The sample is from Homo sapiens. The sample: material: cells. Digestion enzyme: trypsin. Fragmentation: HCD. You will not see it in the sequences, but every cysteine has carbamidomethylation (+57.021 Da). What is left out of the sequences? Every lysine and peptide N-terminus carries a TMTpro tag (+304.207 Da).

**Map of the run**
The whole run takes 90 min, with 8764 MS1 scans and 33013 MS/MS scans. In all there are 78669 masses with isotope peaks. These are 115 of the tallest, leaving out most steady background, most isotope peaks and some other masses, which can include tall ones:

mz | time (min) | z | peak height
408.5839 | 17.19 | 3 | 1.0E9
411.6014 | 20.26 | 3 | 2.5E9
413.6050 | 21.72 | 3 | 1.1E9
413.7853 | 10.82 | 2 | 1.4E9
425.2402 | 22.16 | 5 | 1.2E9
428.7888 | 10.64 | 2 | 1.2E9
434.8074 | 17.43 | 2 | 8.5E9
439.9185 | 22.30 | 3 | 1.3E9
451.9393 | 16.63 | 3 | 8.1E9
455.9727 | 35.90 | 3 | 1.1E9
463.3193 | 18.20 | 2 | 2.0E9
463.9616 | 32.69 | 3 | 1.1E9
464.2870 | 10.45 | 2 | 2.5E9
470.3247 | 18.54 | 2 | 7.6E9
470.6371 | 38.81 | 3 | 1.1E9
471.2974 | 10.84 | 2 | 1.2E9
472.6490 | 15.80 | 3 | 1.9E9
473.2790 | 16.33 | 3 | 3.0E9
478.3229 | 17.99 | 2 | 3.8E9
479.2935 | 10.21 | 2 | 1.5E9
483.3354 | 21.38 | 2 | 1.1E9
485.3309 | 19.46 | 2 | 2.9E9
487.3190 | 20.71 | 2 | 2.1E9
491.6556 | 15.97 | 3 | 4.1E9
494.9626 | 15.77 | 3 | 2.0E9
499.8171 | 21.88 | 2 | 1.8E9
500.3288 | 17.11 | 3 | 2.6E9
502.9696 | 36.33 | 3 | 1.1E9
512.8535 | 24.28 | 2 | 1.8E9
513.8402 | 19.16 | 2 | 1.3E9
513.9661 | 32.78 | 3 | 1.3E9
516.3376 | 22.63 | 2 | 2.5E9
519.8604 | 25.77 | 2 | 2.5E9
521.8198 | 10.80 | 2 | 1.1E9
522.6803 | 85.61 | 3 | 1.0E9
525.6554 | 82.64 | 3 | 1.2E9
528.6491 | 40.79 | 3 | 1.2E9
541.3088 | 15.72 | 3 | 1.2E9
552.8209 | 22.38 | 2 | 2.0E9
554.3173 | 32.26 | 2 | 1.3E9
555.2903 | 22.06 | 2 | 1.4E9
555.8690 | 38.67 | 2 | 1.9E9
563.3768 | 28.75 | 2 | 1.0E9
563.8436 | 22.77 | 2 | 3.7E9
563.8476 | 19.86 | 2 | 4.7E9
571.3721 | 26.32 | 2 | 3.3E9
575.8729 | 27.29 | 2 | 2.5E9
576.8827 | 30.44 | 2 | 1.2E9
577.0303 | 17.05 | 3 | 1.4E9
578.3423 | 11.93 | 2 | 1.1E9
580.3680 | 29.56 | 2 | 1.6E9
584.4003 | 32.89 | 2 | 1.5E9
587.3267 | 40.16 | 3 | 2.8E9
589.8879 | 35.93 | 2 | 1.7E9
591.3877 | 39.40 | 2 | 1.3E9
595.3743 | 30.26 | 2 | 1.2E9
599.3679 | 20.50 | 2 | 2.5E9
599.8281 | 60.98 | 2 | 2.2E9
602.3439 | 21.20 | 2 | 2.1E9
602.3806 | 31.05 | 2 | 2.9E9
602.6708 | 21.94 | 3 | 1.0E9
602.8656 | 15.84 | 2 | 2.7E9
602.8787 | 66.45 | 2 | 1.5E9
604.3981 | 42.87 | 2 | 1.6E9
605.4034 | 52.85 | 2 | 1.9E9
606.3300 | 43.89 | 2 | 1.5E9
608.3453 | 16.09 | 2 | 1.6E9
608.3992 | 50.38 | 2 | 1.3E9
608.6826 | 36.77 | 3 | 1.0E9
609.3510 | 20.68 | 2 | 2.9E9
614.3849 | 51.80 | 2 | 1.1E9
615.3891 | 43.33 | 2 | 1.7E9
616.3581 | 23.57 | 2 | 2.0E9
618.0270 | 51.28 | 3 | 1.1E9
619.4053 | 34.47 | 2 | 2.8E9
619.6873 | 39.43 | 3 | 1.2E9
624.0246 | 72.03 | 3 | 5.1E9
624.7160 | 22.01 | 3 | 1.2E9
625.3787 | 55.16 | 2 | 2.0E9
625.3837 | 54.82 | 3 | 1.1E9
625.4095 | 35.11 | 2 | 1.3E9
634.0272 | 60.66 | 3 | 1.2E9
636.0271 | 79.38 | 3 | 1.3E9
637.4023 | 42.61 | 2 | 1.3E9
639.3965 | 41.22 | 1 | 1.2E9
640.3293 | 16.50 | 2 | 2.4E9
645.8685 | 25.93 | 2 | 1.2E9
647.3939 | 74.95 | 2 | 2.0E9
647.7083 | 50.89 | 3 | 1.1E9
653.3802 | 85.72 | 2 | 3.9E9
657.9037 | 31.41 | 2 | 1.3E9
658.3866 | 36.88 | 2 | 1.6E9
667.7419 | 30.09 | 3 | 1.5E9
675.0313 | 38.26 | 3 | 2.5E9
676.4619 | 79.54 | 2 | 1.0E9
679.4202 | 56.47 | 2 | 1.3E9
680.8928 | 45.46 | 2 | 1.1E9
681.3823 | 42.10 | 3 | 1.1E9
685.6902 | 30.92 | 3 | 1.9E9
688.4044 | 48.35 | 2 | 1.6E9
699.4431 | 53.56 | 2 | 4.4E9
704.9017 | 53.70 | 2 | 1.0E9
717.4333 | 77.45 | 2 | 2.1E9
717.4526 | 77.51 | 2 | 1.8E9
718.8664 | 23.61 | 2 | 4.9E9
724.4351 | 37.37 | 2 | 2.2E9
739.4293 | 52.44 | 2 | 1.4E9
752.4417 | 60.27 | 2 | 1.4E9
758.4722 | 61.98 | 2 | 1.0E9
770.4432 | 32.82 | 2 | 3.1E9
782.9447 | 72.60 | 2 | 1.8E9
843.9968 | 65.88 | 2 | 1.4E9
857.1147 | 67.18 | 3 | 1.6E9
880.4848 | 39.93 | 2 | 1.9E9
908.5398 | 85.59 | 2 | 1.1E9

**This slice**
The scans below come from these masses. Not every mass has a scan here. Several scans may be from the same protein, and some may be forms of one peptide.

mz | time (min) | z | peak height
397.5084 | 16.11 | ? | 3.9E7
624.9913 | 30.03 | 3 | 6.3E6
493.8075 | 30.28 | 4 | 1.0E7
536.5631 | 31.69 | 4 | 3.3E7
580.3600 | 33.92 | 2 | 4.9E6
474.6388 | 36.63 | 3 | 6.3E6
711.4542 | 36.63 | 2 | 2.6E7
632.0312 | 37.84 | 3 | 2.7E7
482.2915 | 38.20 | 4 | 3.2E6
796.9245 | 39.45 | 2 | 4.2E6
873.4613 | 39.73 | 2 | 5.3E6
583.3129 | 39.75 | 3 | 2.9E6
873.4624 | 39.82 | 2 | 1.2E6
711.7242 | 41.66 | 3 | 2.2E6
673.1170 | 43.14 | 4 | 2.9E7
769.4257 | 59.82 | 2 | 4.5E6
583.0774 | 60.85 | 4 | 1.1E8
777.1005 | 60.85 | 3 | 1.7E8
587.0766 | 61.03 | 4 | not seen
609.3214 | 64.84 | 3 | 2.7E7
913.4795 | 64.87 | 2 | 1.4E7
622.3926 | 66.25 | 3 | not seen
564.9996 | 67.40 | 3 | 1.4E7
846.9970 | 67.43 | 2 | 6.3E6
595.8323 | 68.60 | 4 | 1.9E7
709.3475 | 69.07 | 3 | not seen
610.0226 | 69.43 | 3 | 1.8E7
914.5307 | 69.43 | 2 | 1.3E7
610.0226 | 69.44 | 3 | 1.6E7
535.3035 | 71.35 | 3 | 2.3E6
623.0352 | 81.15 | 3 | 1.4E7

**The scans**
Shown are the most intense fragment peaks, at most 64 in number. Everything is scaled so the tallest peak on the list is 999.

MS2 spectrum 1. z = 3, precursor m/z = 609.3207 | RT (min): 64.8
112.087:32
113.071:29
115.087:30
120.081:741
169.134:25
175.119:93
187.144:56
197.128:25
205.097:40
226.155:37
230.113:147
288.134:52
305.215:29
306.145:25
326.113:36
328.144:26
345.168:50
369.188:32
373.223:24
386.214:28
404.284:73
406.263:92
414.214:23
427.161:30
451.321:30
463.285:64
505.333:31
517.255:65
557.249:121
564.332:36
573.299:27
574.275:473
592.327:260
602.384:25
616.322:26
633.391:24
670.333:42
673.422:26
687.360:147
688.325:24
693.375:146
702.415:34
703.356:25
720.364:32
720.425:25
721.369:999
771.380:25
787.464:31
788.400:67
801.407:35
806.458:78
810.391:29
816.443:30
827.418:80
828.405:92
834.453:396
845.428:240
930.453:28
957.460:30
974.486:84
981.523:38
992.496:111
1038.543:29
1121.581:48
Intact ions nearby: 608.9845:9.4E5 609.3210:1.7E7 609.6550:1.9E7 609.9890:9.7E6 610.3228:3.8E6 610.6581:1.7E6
Fragment assignments: b4 (721.369), imm F (120.081), y5 (574.275), b5 (834.453), b3 (592.327), y8 (845.428), y2 (230.113), y6 (687.360), a4 (693.375), y5-NH3 (557.249), y9 (992.496), b1 (406.263), y8-NH3 (828.405), y9-H2O (974.486), y8-H2O (827.418), a5 (806.458), y7 (788.400), y4 (517.255), b2 (463.285), int FGT-H2O (288.134), int GMR (345.168), b8-H2O (1121.581), y6-NH3 (670.333), int FG (205.097), b6 (981.523), a3 (564.332), imm R-NH3 (112.087), y3-NH3 (369.188), b5-H2O (816.443), whole tag (305.215), b7 (1038.543), y3 (386.214), int FGT (306.145), b4-H2O (703.356), y7-NH3 (771.380), y8-H2O^2 (414.214)
Top hit: TGEEIFGTIGMRPN - very strong
Protein: Protein arginine N-methyltransferase 1 (PRMT1, Q99873)

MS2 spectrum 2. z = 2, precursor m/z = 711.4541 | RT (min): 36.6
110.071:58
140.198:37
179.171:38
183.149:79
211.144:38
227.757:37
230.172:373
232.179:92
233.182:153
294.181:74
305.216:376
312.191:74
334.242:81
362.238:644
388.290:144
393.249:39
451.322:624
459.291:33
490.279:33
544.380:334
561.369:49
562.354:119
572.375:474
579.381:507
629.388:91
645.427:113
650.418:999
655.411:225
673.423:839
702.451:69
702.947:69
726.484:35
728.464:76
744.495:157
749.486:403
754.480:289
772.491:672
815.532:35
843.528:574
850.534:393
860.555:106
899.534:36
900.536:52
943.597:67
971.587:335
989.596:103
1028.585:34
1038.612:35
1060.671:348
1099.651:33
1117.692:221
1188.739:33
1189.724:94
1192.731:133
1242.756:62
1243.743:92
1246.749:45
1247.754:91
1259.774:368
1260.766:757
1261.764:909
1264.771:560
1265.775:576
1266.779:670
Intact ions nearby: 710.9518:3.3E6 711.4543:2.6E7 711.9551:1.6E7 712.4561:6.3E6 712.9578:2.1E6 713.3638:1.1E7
Fragment assignments: y3 (650.418), b4 (673.423), b5 (772.491), b1 (362.238), y1 (451.322), b6 (843.528), y2 (579.381), b3 (572.375), y4 (749.486), y5 (850.534), whole tag (305.216), y7 (1060.671), b7 (971.587), a3 (544.380), b5-H2O (754.480), b4-H2O (655.411), a5 (744.495), y2-NH3 (562.354), a4 (645.427), a1 (334.242), int PL-CO (183.149), int PLT (312.191), int PLT-H2O (294.181), prec-H2O^2 (702.451), prec-NH3^2 (702.947), a7 (943.597), y2-H2O (561.369), int PL (211.144), a6 (815.532), b2 (459.291)
Top hit: GPLTVAQK - very strong
Protein: Exosome complex component 10 (EXOSC10, Q01780)

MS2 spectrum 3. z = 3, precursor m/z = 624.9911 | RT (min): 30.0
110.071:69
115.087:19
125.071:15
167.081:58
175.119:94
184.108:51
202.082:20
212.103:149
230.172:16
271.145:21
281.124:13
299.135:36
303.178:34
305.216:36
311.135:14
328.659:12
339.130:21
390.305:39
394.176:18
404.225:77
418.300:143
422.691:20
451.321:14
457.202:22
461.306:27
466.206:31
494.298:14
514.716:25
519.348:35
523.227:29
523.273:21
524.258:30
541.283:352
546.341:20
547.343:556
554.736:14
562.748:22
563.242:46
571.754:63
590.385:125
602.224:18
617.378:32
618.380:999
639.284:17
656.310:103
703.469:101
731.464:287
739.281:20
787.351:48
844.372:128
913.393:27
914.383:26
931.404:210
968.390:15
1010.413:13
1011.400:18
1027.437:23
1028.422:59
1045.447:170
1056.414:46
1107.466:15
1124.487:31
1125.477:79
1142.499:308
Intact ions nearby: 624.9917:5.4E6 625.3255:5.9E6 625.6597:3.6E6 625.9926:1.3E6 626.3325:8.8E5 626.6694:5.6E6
Fragment assignments: b3 (618.380), b2 (547.343), y4 (541.283), y10 (1142.499), b4 (731.464), y8 (931.404), y9 (1045.447), int PN (212.103), b1 (418.300), y7 (844.372), a3 (590.385), y5 (656.310), a4 (703.469), y1 (175.119), y10-NH3 (1125.477), y3 (404.225), imm H (110.071), y10^2 (571.754), y9-NH3 (1028.422), int PN-CO (184.108), y6 (787.351), y10-NH3^2 (563.242), a1 (390.305), whole tag (305.216), int PNS (299.135), a2 (519.348), y2 (303.178), y10-H2O (1124.487), y8^2 (466.206), y4-NH3 (524.258), y9^2 (523.227), y8-H2O (913.393), y8-NH3 (914.383), y9-NH3^2 (514.716), y9-H2O (1027.437), y8-H2O^2 (457.202), y10-H2O^2 (562.748), y4^2 (271.145), y4-H2O (523.273), int NS (202.082), y7^2 (422.691), int PNSGMD (602.224), y6^2 (394.176), y5-NH3 (639.284), int PNS-H2O (281.124), y5^2 (328.659)
Top hit: LEAIPNSGMDHTQR - very strong
Protein: Choline transporter-like protein 1 (SLC44A1, Q8WWI5)

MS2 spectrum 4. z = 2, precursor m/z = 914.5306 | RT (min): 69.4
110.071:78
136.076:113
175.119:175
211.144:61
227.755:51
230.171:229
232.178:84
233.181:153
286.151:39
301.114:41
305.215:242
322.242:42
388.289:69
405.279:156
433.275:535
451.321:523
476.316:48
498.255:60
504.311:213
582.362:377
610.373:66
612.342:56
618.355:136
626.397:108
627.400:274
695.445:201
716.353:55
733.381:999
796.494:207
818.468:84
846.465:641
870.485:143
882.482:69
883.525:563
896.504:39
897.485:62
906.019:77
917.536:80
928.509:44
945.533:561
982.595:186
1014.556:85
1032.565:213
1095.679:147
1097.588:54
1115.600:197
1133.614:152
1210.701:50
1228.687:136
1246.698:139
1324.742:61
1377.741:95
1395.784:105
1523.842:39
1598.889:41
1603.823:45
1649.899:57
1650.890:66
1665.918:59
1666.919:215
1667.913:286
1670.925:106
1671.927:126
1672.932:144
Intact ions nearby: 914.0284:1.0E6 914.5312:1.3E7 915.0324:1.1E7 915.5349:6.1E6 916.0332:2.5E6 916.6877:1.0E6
Fragment assignments: b4 (733.381), b5 (846.465), y5 (883.525), b6 (945.533), b1 (433.275), y1 (451.321), y2 (582.362), whole tag (305.215), b2 (504.311), b7 (1032.565), y4 (796.494), y3 (695.445), b8-H2O (1115.600), y6 (982.595), a1 (405.279), b8 (1133.614), y7 (1095.679), b9 (1246.698), b9-H2O (1228.687), b3 (618.355), y10 (1395.784), b10 (1377.741), b7-H2O (1014.556), a5 (818.468), a6 (917.536), prec-NH3^2 (906.019), y9 (1324.742), b4-NH3 (716.353), y8 (1210.701), a2 (476.316), b6-NH3 (928.509), int AND (301.114)
Top hit: QANDLVSTLMK - very strong
Protein: Unconventional myosin-Ie (MYO1E, Q12965)

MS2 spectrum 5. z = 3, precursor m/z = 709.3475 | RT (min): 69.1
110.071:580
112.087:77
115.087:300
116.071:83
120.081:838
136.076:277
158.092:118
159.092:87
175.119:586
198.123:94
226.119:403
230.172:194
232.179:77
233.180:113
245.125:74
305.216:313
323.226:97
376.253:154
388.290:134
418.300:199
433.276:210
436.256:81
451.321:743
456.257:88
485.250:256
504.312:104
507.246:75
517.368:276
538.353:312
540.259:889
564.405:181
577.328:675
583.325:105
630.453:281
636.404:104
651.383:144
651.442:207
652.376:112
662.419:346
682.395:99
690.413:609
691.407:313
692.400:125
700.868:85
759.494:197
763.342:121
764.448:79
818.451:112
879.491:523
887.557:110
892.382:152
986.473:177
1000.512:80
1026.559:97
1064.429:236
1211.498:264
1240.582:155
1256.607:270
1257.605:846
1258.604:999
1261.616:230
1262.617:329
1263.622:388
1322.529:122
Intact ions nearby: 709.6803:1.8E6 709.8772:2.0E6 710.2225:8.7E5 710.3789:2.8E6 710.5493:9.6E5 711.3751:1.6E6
Fragment assignments: imm F (120.081), b4 (577.328), b5 (690.413), y1 (175.119), a5 (662.419), whole tag (305.216), imm Y (136.076), y9 (1211.498), y3 (485.250), y8 (1064.429), b1 (376.253), y6 (892.382), y10-NH3 (1322.529), y5 (763.342), y1-NH3 (158.092), imm R-NH3 (112.087)
Top hit: ASGGLPQFGDEYDFYR - very strong
Protein: Exosome complex component 10 (EXOSC10, Q01780)

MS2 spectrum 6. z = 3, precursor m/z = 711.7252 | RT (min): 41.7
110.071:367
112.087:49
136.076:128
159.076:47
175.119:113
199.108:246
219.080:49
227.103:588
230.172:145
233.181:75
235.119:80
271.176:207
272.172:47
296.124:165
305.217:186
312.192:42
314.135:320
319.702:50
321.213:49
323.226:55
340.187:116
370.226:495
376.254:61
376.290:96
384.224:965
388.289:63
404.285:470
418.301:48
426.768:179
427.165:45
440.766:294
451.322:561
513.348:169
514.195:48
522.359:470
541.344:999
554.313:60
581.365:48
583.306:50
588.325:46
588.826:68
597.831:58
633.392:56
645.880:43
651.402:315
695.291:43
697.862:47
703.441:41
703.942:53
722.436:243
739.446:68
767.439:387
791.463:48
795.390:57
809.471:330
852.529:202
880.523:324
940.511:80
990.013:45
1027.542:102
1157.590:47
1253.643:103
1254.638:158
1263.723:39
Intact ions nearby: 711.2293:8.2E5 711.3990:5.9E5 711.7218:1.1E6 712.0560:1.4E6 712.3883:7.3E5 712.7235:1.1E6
Fragment assignments: b2 (541.344), b4^2 (384.224), int PE (227.103), y1 (451.322), b1 (404.285), y2 (522.359), b4 (767.439), imm H (110.071), y5 (809.471), b5 (880.523), int PES (314.135), y3 (651.402), b5^2 (440.766), int PE-CO (199.108), y4 (722.436), b2^2 (271.176), a5 (852.529), whole tag (305.217), a2 (513.348), int PES-H2O (296.124), y9 isotope (1254.638), int PEI (340.187), y9 (1253.643), y7 (1027.542), a1 (376.290), int HP (235.119), y6 (940.511), a4 (739.446), y3-H2O (633.392), b3^2 (319.702), int SM (219.080), y5-H2O (791.463), int SA (159.076), b8-H2O^2 (588.325)
Top hit: VHPEIPESMSAEAK - very strong
Protein: Mitogen-activated protein kinase kinase kinase 5 (MAP3K5, Q99683)

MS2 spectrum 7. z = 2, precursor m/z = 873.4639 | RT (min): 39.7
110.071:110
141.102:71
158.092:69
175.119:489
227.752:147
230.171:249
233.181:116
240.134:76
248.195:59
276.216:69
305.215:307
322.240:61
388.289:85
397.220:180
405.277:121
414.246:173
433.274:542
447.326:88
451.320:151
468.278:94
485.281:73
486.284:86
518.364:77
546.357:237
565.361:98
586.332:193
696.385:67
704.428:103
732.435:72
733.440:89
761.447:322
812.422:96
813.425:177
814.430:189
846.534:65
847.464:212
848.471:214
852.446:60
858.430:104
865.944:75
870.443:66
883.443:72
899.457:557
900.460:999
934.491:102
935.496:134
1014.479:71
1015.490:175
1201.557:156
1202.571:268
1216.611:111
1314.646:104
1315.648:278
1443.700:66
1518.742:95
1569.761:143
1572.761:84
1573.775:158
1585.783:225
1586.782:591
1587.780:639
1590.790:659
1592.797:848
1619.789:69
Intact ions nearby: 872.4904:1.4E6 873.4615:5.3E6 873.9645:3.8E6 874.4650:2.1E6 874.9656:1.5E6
Fragment assignments: y9 (899.457), b1 (433.274), y1 (175.119), whole tag (305.215), b9-NH3 (1315.648), b2 (546.357), b4 isotope (848.471), b4 (847.464), y6 (586.332), y4-NH3 (397.220), y4 (414.246), a1 (405.277), b9-H2O (1314.646), b5 (934.491), y8 (812.422), a2 (518.364), int APA (240.134), y5 (485.281), b3 (732.435), y10 (1014.479), y1-NH3 (158.092)
Top hit: QLWDSPETAPAAR - very strong
Protein: FH1/FH2 domain-containing protein 1 (FHOD1, Q9Y613)

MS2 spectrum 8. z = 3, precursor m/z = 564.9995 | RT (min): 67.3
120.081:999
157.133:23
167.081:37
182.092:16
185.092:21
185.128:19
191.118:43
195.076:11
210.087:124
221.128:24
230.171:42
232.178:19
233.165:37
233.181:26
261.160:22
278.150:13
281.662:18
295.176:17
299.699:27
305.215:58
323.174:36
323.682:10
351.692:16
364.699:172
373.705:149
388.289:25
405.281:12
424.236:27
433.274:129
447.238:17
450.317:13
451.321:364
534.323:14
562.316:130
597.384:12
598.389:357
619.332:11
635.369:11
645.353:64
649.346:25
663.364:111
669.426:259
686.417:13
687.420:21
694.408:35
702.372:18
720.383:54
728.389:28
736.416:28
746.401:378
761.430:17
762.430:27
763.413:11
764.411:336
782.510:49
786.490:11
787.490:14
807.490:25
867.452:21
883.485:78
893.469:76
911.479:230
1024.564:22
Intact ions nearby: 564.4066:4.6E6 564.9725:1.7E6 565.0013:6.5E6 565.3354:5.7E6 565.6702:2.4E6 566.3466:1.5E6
Fragment assignments: imm F (120.081), b4-H2O (746.401), y1 (451.321), y2 (598.389), b4 (764.411), y3 (669.426), b5 (911.479), b2 (562.316), b1 (433.274), b3 (663.364), a5 (883.485), b5-H2O (893.469), b3-H2O (645.353), whole tag (305.215), y4 (782.510), int FL-CO (233.165), a4 (736.416), y2^2 (299.699), int LA-CO (157.133), int FL (261.160), b6 (1024.564), int LA (185.128), a2 (534.323), a1 (405.281), a3 (635.369)
Top hit: QETTFLAFK - very strong
Protein: Integrator complex subunit 12 (INTS12, Q96CB8)

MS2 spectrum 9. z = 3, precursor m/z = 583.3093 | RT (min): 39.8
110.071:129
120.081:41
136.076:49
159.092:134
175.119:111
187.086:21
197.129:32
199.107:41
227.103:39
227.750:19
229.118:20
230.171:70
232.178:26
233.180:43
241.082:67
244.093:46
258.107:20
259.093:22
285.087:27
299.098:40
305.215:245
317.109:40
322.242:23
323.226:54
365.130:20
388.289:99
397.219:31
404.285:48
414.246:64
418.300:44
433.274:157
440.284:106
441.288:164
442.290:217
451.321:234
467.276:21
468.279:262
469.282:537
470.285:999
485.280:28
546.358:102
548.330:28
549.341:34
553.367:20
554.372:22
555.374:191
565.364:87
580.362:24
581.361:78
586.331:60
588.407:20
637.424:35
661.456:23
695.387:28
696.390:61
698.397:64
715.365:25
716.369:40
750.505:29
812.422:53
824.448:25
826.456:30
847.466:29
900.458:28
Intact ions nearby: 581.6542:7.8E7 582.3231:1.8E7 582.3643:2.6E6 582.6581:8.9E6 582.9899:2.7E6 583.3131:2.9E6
Fragment assignments: whole tag (305.215), b1 (433.274), imm W (159.092), y1 (175.119), b2 (546.358), y4 (414.246), y6 (586.331), y8 (812.422), y7 isotope (716.369), y4-NH3 (397.219), b4 (847.466), y5 (485.280), y7 (715.365)
Top hit: QLWDSPETAPAAR via the M+2 peak - strong
Protein: FH1/FH2 domain-containing protein 1 (FHOD1, Q9Y613)

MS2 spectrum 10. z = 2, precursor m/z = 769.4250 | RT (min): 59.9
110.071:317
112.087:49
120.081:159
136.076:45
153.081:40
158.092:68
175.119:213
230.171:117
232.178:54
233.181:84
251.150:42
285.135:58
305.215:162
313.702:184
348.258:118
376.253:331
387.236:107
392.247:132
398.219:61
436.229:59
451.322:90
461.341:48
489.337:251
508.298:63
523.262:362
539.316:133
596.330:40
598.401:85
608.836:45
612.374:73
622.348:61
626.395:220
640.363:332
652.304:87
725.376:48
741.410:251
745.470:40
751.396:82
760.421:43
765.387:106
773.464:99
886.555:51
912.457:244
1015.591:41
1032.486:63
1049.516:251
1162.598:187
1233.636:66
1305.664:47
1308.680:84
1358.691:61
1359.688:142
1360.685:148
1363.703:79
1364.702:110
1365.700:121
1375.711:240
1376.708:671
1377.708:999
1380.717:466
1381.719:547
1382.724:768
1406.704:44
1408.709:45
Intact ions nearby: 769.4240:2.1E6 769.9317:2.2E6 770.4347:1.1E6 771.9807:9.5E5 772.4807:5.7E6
Fragment assignments: y5 (523.262), b1 (376.253), imm H (110.071), y9 (1049.516), b2 (489.337), y8 (912.457), b3 (626.395), y1 (175.119), y10 (1162.598), whole tag (305.215), imm F (120.081), a1 (348.258), y7 (765.387), b4 (773.464), y6 (652.304), a3 (598.401), y1-NH3 (158.092), b6^2 (508.298), y9-NH3 (1032.486), int LHF (398.219), y4 (436.229), b5 (886.555), imm R-NH3 (112.087), a2 (461.341), b9^2 (608.836), prec-H2O^2 (760.421), b6 (1015.591), a4 (745.470)
Top hit: ALHFLESGGFR - very strong
Protein: Pyrroline-5-carboxylate reductase 2 (PYCR2, Q96C36)

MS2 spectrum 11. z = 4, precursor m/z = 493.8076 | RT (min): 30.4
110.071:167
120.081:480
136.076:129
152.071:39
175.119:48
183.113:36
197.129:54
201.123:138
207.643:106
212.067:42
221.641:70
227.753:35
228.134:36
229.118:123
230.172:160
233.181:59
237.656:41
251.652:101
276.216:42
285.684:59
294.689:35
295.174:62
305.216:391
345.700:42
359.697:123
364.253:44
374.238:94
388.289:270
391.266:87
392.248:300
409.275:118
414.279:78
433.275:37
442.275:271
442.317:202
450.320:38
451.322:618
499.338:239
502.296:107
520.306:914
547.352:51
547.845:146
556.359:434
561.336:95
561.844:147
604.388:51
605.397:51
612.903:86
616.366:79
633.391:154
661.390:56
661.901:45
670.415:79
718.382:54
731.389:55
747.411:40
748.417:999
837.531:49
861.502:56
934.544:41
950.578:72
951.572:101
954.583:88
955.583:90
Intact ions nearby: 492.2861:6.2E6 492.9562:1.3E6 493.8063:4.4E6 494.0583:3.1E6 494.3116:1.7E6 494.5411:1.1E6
Fragment assignments: b4 (748.417), b2 (520.306), y1 (451.322), y4^2 (556.359), whole tag (305.216), b1 (392.248), y3^2 (499.338), y2^2 (442.317), b3 (633.391), y4-NH3^2 (547.845), int LD-CO (201.123), int LD (229.118), b2-H2O (502.296), y5^2 (612.903), b3-NH3 (616.366), y6^2 (670.415), b5 (861.502), b4-NH3 (731.389), int NK (547.352), y5-NH3^2 (604.388), a3 (605.397), y6-NH3^2 (661.901), a1 (364.253), int IN (228.134)
Top hit: SQLDINNKK - very strong
Protein: Dynamin-1-like protein (DNM1L, O00429)

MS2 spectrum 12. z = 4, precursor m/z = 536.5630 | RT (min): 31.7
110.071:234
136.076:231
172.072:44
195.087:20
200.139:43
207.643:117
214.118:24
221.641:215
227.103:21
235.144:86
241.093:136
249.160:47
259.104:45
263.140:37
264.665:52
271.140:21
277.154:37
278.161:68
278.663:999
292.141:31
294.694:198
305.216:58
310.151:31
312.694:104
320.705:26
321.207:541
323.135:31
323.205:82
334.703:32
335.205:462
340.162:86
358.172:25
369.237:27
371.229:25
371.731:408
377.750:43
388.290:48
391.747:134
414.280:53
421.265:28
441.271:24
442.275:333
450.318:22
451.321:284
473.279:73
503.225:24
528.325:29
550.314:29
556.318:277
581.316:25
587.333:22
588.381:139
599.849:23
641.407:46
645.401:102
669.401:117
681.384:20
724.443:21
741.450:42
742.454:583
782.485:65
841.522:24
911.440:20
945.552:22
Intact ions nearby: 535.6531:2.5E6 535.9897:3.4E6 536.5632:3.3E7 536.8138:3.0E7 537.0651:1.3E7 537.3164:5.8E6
Fragment assignments: b2^2 (278.663), y4 (742.454), b3^2 (335.205), y4^2 (371.731), b1 (442.275), y1 (451.321), b2 (556.318), imm H (110.071), imm Y (136.076), b1^2 (221.641), y2^2 (294.694), y2 (588.381), int NGS-H2O (241.093), b4^2 (391.747), b3 (669.401), y3 (645.401), int YV-CO (235.144), y3^2 (323.205), b5^2 (473.279), b4 (782.485), whole tag (305.216), a1 (414.280), int IY-CO (249.160), a3 (641.407), int NGS (259.104), int NG (172.072), int IY (277.154), int YV (263.140), int PGH (292.141), a2 (528.325), y8^2 (550.314), y5^2 (421.265), int VNGS (358.172), y5 (841.522), int VN (214.118), y9^2 (599.849), b5 (945.552), y4-H2O (724.443), int VNG (271.140), y10^2 (681.384), int GH (195.087)
Top hit: HNIIYVNGSVPGHK - very strong
Protein: Large ribosomal subunit protein uL3m (MRPL3, P09001)

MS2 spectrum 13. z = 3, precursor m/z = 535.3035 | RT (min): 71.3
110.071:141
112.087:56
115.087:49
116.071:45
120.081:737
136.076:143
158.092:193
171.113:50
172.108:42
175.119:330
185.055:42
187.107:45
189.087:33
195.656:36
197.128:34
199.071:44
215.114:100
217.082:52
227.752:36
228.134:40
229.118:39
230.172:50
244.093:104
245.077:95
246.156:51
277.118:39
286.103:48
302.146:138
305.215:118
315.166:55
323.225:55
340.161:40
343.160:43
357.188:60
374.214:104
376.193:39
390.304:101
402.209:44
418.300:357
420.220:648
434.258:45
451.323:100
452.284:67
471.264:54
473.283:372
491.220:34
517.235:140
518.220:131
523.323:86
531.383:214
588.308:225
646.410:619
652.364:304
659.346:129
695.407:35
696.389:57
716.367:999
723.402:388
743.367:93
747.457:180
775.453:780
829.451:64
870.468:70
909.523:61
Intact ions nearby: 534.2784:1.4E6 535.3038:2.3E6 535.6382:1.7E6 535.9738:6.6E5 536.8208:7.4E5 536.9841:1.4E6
Fragment assignments: y7 (716.367), b4 (775.453), b3 (646.410), y4 (473.283), b1 (418.300), y1 (175.119), y5 (588.308), b2 (531.383), y1-NH3 (158.092), a4 (747.457), y6 (659.346), whole tag (305.215), int GAD (244.093), y3 (374.214), a1 (390.304), int DE (245.077), y8 (829.451), y3-NH3 (357.188), imm R-NH3 (112.087), int DE-CO (217.082), y2 (246.156), int IG (171.113), int DVQ (343.160), int VQ (228.134), int LD (229.118)
Top hit: ILDEIGADVQAR - very strong
Protein: Pyrroline-5-carboxylate reductase 2 (PYCR2, Q96C36)

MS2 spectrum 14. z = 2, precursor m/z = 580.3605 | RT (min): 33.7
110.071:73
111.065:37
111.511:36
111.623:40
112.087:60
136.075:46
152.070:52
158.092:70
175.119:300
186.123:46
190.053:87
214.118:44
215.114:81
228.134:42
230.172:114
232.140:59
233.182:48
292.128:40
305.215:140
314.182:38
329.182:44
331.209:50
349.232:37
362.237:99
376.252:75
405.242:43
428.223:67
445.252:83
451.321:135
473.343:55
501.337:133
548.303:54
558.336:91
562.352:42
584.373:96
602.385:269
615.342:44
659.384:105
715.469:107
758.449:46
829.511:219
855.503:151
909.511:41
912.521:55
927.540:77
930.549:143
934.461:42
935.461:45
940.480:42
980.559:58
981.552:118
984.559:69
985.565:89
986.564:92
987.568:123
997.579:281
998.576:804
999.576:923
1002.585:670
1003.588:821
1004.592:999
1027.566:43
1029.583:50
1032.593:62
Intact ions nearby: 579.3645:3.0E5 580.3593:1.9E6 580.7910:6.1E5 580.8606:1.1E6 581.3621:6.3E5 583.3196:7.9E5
Fragment assignments: y1 (175.119), b3 (602.385), b5 (829.511), whole tag (305.215), b2 (501.337), b4 (715.469), y6 (659.384), b3-H2O (584.373), y5 (558.336), y4 (445.252), y2-NH3 (215.114), y1-NH3 (158.092), y4-NH3 (428.223), imm R-NH3 (112.087), y2 (232.140), a2 (473.343), y3 (331.209), y7 (758.449), int TIN (329.182), y3-NH3 (314.182)
Top hit: PVTINVGR - very strong
Protein: Probable ATP-dependent RNA helicase DDX41 (DDX41, Q9UJV9)

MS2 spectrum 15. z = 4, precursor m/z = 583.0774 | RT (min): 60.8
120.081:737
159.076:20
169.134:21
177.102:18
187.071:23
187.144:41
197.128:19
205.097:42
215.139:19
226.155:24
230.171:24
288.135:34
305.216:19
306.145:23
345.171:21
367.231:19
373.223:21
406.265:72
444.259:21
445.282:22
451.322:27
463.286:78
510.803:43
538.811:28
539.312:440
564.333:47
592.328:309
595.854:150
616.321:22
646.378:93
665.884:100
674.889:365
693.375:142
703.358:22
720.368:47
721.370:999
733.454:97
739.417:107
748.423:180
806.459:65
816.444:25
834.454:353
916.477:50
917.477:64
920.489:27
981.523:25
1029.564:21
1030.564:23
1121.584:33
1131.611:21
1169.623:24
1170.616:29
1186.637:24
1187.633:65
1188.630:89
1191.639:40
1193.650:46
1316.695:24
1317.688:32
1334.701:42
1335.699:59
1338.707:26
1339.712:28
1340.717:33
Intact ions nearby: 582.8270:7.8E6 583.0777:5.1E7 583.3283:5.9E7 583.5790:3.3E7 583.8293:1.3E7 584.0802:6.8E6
Against scan 1, the neutral mass is about 503.34 Da heavier. Recurring here: that scan's b1, b2, b3, b4, b5 and b6. Shifted by that mass: scan 1's y2 to 733.454 (y4 here).
Fragment assignments: b4 (721.370), imm F (120.081), y7^2 (539.312), y10^2 (674.889), b5 (834.454), b3 (592.328), y11^2 (748.423), y8^2 (595.854), a4 (693.375), y11-H2O^2 (739.417), y10-H2O^2 (665.884), y4 (733.454), y9^2 (646.378), b2 (463.286), b1 (406.265), a5 (806.459), a3 (564.333), y6^2 (510.803), int FG (205.097), int TI-CO (187.144), int FGT-H2O (288.135), b8-H2O (1121.584), y1 (451.322), b5-H2O (816.444), b6 (981.523), int GE (187.071), int FGT (306.145), b4-H2O (703.358), y5^2 (445.282), int GMR (345.171), int GT (159.076), y4^2 (367.231), whole tag (305.216), int TI-H2O (197.128), int TI (215.139), int FG-CO (177.102)
Top hit: TGEEIFGTIGMRPNAK - very strong
Protein: Protein arginine N-methyltransferase 1 (PRMT1, Q99873)

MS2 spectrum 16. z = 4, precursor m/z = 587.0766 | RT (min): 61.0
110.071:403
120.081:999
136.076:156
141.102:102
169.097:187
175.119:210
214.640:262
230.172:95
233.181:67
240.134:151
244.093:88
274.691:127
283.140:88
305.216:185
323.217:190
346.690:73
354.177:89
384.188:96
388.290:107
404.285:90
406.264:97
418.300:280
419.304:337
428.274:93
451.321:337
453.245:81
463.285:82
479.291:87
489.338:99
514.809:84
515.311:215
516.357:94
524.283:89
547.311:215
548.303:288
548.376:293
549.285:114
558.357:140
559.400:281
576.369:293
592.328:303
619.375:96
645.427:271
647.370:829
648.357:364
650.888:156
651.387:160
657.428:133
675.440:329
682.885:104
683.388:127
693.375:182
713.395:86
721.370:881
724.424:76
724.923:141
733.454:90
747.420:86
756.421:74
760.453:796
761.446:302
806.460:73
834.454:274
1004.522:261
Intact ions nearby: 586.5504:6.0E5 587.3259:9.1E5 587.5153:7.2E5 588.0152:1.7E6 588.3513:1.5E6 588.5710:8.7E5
Compared with scan 15, this peptide measures about 16.00 Da heavier. Shared peaks include that scan's b1, b2, b3, b4, b5, y1 and y4. Moved by the same mass, divided by the ion's charge: scan 15's y7^2 to 547.311, y10^2 to 682.885, y11^2 to 756.421.
Fragment assignments: imm F (120.081), b4 (721.370), y1 (451.321), b3 (592.328), b5 (834.454), y7^2 (547.311), y7-CH4SO^2 (515.311), whole tag (305.216), a4 (693.375), y10-CH4SO^2 isotope (651.387), y10-CH4SO^2 (650.888), y10^2 isotope (683.388), y10^2 (682.885), b1 (406.264), y3-NH3 (619.375), y4 (733.454), int PNA (283.140), y11-H2O^2 (747.420), b2 (463.285), y11-CH4SO^2 (724.424), y11^2 (756.421), a5 (806.460)
Top hit: TGEEIFGTIGM[+15.9949]RPNAK - very strong
Protein: Protein arginine N-methyltransferase 1 (PRMT1, Q99873)

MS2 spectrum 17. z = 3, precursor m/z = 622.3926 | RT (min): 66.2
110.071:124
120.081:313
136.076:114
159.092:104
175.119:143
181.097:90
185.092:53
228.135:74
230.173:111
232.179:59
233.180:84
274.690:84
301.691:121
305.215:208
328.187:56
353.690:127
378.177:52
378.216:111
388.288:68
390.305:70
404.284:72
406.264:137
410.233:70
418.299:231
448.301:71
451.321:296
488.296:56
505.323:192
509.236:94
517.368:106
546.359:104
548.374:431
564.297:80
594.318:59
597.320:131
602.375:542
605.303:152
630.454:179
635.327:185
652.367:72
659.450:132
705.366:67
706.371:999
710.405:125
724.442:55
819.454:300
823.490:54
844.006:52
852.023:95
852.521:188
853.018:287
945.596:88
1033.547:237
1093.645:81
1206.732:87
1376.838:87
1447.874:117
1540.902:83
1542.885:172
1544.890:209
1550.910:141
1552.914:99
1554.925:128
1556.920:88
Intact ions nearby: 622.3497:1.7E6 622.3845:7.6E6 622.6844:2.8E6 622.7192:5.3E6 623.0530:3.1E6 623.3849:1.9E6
Fragment assignments: y2 (548.374), imm F (120.081), y1 (451.321), b1 (418.299), whole tag (305.215), b4 (659.450), y10 (1447.874), b3 (546.359), y7 (1206.732), y9 (1376.838), y2^2 (274.690), y6 (1093.645), a1 (390.305), y10^2 (724.442)
Top hit: LAGIINFQRPK - very strong
Protein: 26S proteasome non-ATPase regulatory subunit 12 (PSMD12, O00232)

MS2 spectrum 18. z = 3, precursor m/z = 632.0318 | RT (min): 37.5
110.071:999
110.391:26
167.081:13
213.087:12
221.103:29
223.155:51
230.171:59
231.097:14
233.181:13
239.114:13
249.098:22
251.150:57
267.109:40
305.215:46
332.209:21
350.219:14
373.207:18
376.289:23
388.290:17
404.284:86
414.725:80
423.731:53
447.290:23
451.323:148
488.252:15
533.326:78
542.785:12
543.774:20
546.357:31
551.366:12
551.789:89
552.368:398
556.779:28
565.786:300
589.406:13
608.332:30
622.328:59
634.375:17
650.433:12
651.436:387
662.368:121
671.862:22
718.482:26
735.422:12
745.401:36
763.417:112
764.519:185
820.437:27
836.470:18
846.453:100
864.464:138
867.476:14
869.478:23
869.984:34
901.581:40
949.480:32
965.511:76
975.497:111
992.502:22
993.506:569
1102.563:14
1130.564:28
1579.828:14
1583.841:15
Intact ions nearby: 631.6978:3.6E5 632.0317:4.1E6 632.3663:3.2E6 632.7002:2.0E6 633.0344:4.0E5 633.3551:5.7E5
Fragment assignments: imm H (110.071), b6 (993.506), y2 (552.368), y3 (651.436), b7^2 (565.786), y4 (764.519), y1 (451.323), b5 (864.464), b3 (662.368), b4 (763.417), b6-H2O (975.497), b5-H2O (846.453), b1 (404.284), b2 (533.326), a6 (965.511), b8^2 (622.328), int HL (251.150), int HL-CO (223.155), whole tag (305.215), int EH (267.109), y5 (901.581), b4-H2O (745.401), b7-H2O^2 (556.779), b7 (1130.564), a1 (376.289), int EH-H2O (249.098), b9^2 (671.862), a5 (836.470), a3 (634.375), int ET (231.097), int HLV (350.219), int EH-CO (239.114), a4 (735.422), int ET-H2O (213.087)
Top hit: VEETTEHLVTK - very strong
Protein: Kinesin-like protein KIF11 (KIF11, P52732)

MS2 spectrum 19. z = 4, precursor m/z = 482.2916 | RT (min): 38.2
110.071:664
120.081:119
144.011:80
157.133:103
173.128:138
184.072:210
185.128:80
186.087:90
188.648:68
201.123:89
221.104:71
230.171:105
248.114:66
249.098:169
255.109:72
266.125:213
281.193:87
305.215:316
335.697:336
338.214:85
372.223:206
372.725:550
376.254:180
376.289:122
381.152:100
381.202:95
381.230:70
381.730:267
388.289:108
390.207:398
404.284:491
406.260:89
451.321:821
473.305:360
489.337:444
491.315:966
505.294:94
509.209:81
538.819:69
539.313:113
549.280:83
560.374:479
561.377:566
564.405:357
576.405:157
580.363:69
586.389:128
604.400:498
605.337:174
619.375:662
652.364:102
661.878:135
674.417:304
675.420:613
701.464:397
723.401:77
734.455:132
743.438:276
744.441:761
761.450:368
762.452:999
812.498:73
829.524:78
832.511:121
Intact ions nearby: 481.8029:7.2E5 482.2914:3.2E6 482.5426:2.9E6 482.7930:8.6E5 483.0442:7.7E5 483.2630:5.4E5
Fragment assignments: b2 (491.315), y1 (451.321), imm H (110.071), b3 (604.400), b1 (404.284), y3 (701.464), b2-H2O (473.305), y2 (564.405), whole tag (305.215), y7^2 (605.337), a3 (576.405), y8^2 (661.878), b3-H2O (586.389), a1 (376.289), b5 (832.511), y6-NH3^2 (539.313), int DQH (381.152), int DQHQ (509.209), y4 (829.524), y4-NH3 (812.498)
Top hit: VSLLDQHQHLK - very strong
Protein: Probable ATP-dependent RNA helicase DDX41 (DDX41, Q9UJV9)

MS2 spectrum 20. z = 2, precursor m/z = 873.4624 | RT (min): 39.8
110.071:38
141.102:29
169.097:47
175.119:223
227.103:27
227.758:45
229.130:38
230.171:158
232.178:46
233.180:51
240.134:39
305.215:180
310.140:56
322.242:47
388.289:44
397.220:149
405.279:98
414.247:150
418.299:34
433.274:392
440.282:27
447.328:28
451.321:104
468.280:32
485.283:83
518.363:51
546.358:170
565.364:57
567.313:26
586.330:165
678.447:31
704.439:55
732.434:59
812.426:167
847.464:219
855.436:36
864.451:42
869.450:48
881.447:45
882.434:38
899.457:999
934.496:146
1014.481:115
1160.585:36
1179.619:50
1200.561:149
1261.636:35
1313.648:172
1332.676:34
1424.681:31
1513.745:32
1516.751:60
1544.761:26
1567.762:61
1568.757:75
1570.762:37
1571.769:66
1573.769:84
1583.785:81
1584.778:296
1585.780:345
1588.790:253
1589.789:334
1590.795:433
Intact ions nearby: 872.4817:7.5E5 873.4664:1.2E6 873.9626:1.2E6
The same precursor as scan 7 and at about the same time. Recurring here: that scan's b5, y1, y4, y5, y6, y8, y9 and y10.
Fragment assignments: y9 (899.457), b1 (433.274), y1 (175.119), b4 (847.464), whole tag (305.215), y12 (1313.648), b2 (546.358), y8 (812.426), y6 (586.330), y4 (414.247), y4-NH3 (397.220), y11 (1200.561), b5 (934.496), y10 (1014.481), a1 (405.279), y5 (485.283), b3 (732.434), a3 (704.439), a2 (518.363), int AP (169.097), y9-H2O (881.447), prec-H2O^2 (864.451), int APA (240.134), y2-NH3 (229.130), y9-NH3 (882.434), b7 (1160.585), b8 (1261.636), b9 (1332.676), int AP-CO (141.102), int PE (227.103)
Top hit: QLWDSPETAPAAR - very strong
Protein: FH1/FH2 domain-containing protein 1 (FHOD1, Q9Y613)

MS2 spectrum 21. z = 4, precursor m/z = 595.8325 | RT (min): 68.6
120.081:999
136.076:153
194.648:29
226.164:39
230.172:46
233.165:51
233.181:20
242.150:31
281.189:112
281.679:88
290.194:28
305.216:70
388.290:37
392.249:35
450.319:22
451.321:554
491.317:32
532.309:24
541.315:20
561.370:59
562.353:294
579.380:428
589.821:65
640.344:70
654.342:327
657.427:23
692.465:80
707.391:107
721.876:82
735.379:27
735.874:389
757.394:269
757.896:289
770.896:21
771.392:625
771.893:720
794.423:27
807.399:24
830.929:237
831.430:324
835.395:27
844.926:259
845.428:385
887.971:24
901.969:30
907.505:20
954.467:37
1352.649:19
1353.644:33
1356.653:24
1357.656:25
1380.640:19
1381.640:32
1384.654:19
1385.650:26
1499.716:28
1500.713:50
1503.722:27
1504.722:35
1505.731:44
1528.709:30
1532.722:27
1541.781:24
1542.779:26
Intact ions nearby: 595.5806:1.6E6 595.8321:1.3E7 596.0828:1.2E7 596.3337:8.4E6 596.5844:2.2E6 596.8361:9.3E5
Fragment assignments: imm F (120.081), b11^2 isotope (771.893), b11^2 (771.392), y1 (451.321), y2 (579.380), b10^2 (735.874), b12^2 isotope (845.428), b9^2 (654.342), y2-NH3 (562.353), b12^2 (844.926), imm Y (136.076), b4 (707.391), y2-NH3^2 (281.679), y3 (692.465), whole tag (305.216), b8^2 (589.821), y2-H2O (561.370), y1^2 (226.164), b1 (392.249), b2 (491.317), int LQ (242.150), y2^2 (290.194), b5 (794.423), b11 isotope (1542.779), b7^2 (532.309), b11 (1541.781), b6 (907.505)
Top hit: SVTDSIRDEYAFLQK - very strong
Protein: Dynamin-1-like protein (DNM1L, O00429)

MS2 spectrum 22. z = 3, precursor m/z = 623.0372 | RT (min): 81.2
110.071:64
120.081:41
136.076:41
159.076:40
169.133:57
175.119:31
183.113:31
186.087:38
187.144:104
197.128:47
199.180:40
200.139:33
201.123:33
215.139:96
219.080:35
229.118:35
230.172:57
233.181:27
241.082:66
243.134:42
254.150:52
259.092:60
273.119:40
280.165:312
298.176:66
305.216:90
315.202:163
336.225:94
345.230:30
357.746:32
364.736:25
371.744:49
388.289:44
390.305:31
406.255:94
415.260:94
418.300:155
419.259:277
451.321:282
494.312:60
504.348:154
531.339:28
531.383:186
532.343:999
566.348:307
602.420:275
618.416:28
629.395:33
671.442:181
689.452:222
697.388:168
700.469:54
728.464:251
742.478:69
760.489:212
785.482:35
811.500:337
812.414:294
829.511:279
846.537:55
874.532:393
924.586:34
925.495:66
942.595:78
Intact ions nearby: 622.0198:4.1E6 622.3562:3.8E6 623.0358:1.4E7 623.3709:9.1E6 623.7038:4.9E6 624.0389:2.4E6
Fragment assignments: b2 (532.343), b5-H2O (811.500), int PVT-H2O (280.165), y2 (566.348), y4 (812.414), y1 (451.321), b5 (829.511), b1 (419.259), b4 (728.464), y3 (697.388), a2 (504.348), int TL-CO (187.144), int TL (215.139), whole tag (305.216), b6 (942.595), y5 (925.495), int PVT (298.176), int PV-CO (169.133), a4 (700.469), int PV (197.128), int ID (229.118), b6-H2O (924.586), b3 (629.395), int VT (201.123), int VT-H2O (183.113)
Top hit: NIPVTLIDMDK - very strong
Protein: Ganglioside-induced differentiation-associated protein 2 (GDAP2, Q9NXN4)

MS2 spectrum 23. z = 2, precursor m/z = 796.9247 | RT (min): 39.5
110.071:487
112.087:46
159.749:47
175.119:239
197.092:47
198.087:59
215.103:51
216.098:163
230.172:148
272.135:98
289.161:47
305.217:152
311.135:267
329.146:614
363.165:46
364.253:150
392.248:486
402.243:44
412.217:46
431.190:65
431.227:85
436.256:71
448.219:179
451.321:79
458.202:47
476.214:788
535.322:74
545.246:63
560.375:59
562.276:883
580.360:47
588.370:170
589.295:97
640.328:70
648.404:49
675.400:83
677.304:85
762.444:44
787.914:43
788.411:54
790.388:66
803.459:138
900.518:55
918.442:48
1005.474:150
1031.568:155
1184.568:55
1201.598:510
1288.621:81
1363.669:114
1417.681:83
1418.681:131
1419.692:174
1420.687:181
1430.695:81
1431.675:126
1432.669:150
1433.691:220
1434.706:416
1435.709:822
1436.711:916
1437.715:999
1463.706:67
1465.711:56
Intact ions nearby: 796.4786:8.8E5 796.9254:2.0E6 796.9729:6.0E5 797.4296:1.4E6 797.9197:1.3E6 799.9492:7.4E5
Fragment assignments: y4 (562.276), y10 (1201.598), b1 (392.248), y1 (175.119), b3 (588.370), b7 (1031.568), whole tag (305.217), y8 (1005.474), a1 (364.253), b5 (803.459), y2-NH3 (272.135), y5 (677.304), b4 (675.400), int PVSQLD (640.328), y6 (790.388), y4-NH3 (545.246), a3 (560.375), y10-NH3 (1184.568), prec-NH3^2 (788.411), y7 (918.442), y2 (289.161), int PVSQ (412.217), imm R-NH3 (112.087), y3 (402.243), prec-H2O^2 (787.914)
Top hit: SPVSQLDCLNR - very strong
Protein: Transducin-like enhancer protein 1 (TLE1, Q04724) (or a close relative)

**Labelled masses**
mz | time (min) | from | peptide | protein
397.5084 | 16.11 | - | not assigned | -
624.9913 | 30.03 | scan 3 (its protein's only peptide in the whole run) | LEAIPNSGMDHTQR | SLC44A1 (rests on one peptide)
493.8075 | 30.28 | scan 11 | SQLDINNKK | DNM1L
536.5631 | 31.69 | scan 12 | HNIIYVNGSVPGHK | MRPL3
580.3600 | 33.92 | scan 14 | PVTINVGR | DDX41
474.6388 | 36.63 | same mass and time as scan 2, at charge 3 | GPLTVAQK | EXOSC10
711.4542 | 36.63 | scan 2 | GPLTVAQK | EXOSC10
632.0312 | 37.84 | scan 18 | VEETTEHLVTK | KIF11
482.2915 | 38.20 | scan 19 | VSLLDQHQHLK | DDX41
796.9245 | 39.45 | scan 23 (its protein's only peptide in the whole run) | SPVSQLDCLNR | TLE1 (or a close relative) (rests on one peptide)
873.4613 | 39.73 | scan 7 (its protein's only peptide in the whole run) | QLWDSPETAPAAR | FHOD1 (rests on one peptide)
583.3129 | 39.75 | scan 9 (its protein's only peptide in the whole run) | QLWDSPETAPAAR via the M+2 peak | FHOD1 (rests on one peptide)
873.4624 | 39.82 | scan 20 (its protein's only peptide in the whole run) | QLWDSPETAPAAR | FHOD1 (rests on one peptide)
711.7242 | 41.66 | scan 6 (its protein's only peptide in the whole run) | VHPEIPESMSAEAK | MAP3K5 (rests on one peptide)
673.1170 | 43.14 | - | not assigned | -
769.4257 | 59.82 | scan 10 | ALHFLESGGFR | PYCR2
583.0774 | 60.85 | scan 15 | TGEEIFGTIGMRPNAK | PRMT1
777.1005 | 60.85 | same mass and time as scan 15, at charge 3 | TGEEIFGTIGMRPNAK | PRMT1
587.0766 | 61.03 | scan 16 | TGEEIFGTIGM[+15.9949]RPNAK | PRMT1
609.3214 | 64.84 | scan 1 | TGEEIFGTIGMRPN | PRMT1
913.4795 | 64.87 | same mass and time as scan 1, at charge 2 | TGEEIFGTIGMRPN | PRMT1
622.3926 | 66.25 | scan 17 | LAGIINFQRPK | PSMD12
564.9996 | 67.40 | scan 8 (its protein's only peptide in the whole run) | QETTFLAFK | INTS12 (rests on one peptide)
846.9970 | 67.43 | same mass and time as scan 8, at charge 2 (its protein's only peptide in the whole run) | QETTFLAFK | INTS12 (rests on one peptide)
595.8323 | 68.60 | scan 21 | SVTDSIRDEYAFLQK | DNM1L
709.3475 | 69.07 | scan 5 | ASGGLPQFGDEYDFYR | EXOSC10
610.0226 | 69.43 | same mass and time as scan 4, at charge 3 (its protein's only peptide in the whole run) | QANDLVSTLMK | MYO1E (rests on one peptide)
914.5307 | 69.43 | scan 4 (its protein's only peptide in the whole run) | QANDLVSTLMK | MYO1E (rests on one peptide)
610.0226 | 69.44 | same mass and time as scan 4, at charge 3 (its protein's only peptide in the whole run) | QANDLVSTLMK | MYO1E (rests on one peptide)
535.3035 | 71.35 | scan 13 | ILDEIGADVQAR | PYCR2
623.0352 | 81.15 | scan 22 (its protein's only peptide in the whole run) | NIPVTLIDMDK | GDAP2 (rests on one peptide)

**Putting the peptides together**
- Scans 1, 15 and 16: 2 peptides of Protein arginine N-methyltransferase 1 (PRMT1, Q99873). These scans cover residues 327-342 of its 371 residues.
- Scans 2 and 5: 2 peptides of Exosome complex component 10 (EXOSC10, Q01780). These scans cover residues 49-64 and 672-679 of its 885 residues.
- Scans 10 and 13: 2 peptides of Pyrroline-5-carboxylate reductase 2 (PYCR2, Q96C36). These scans cover residues 78-89 and 241-251 of its 320 residues.
- Scans 11 and 21: 2 peptides of Dynamin-1-like protein (DNM1L, O00429). These scans cover residues 248-271 of its 736 residues.
- Scans 14 and 19: 2 peptides of Probable ATP-dependent RNA helicase DDX41 (DDX41, Q9UJV9). These scans cover residues 85-95 and 393-400 of its 622 residues.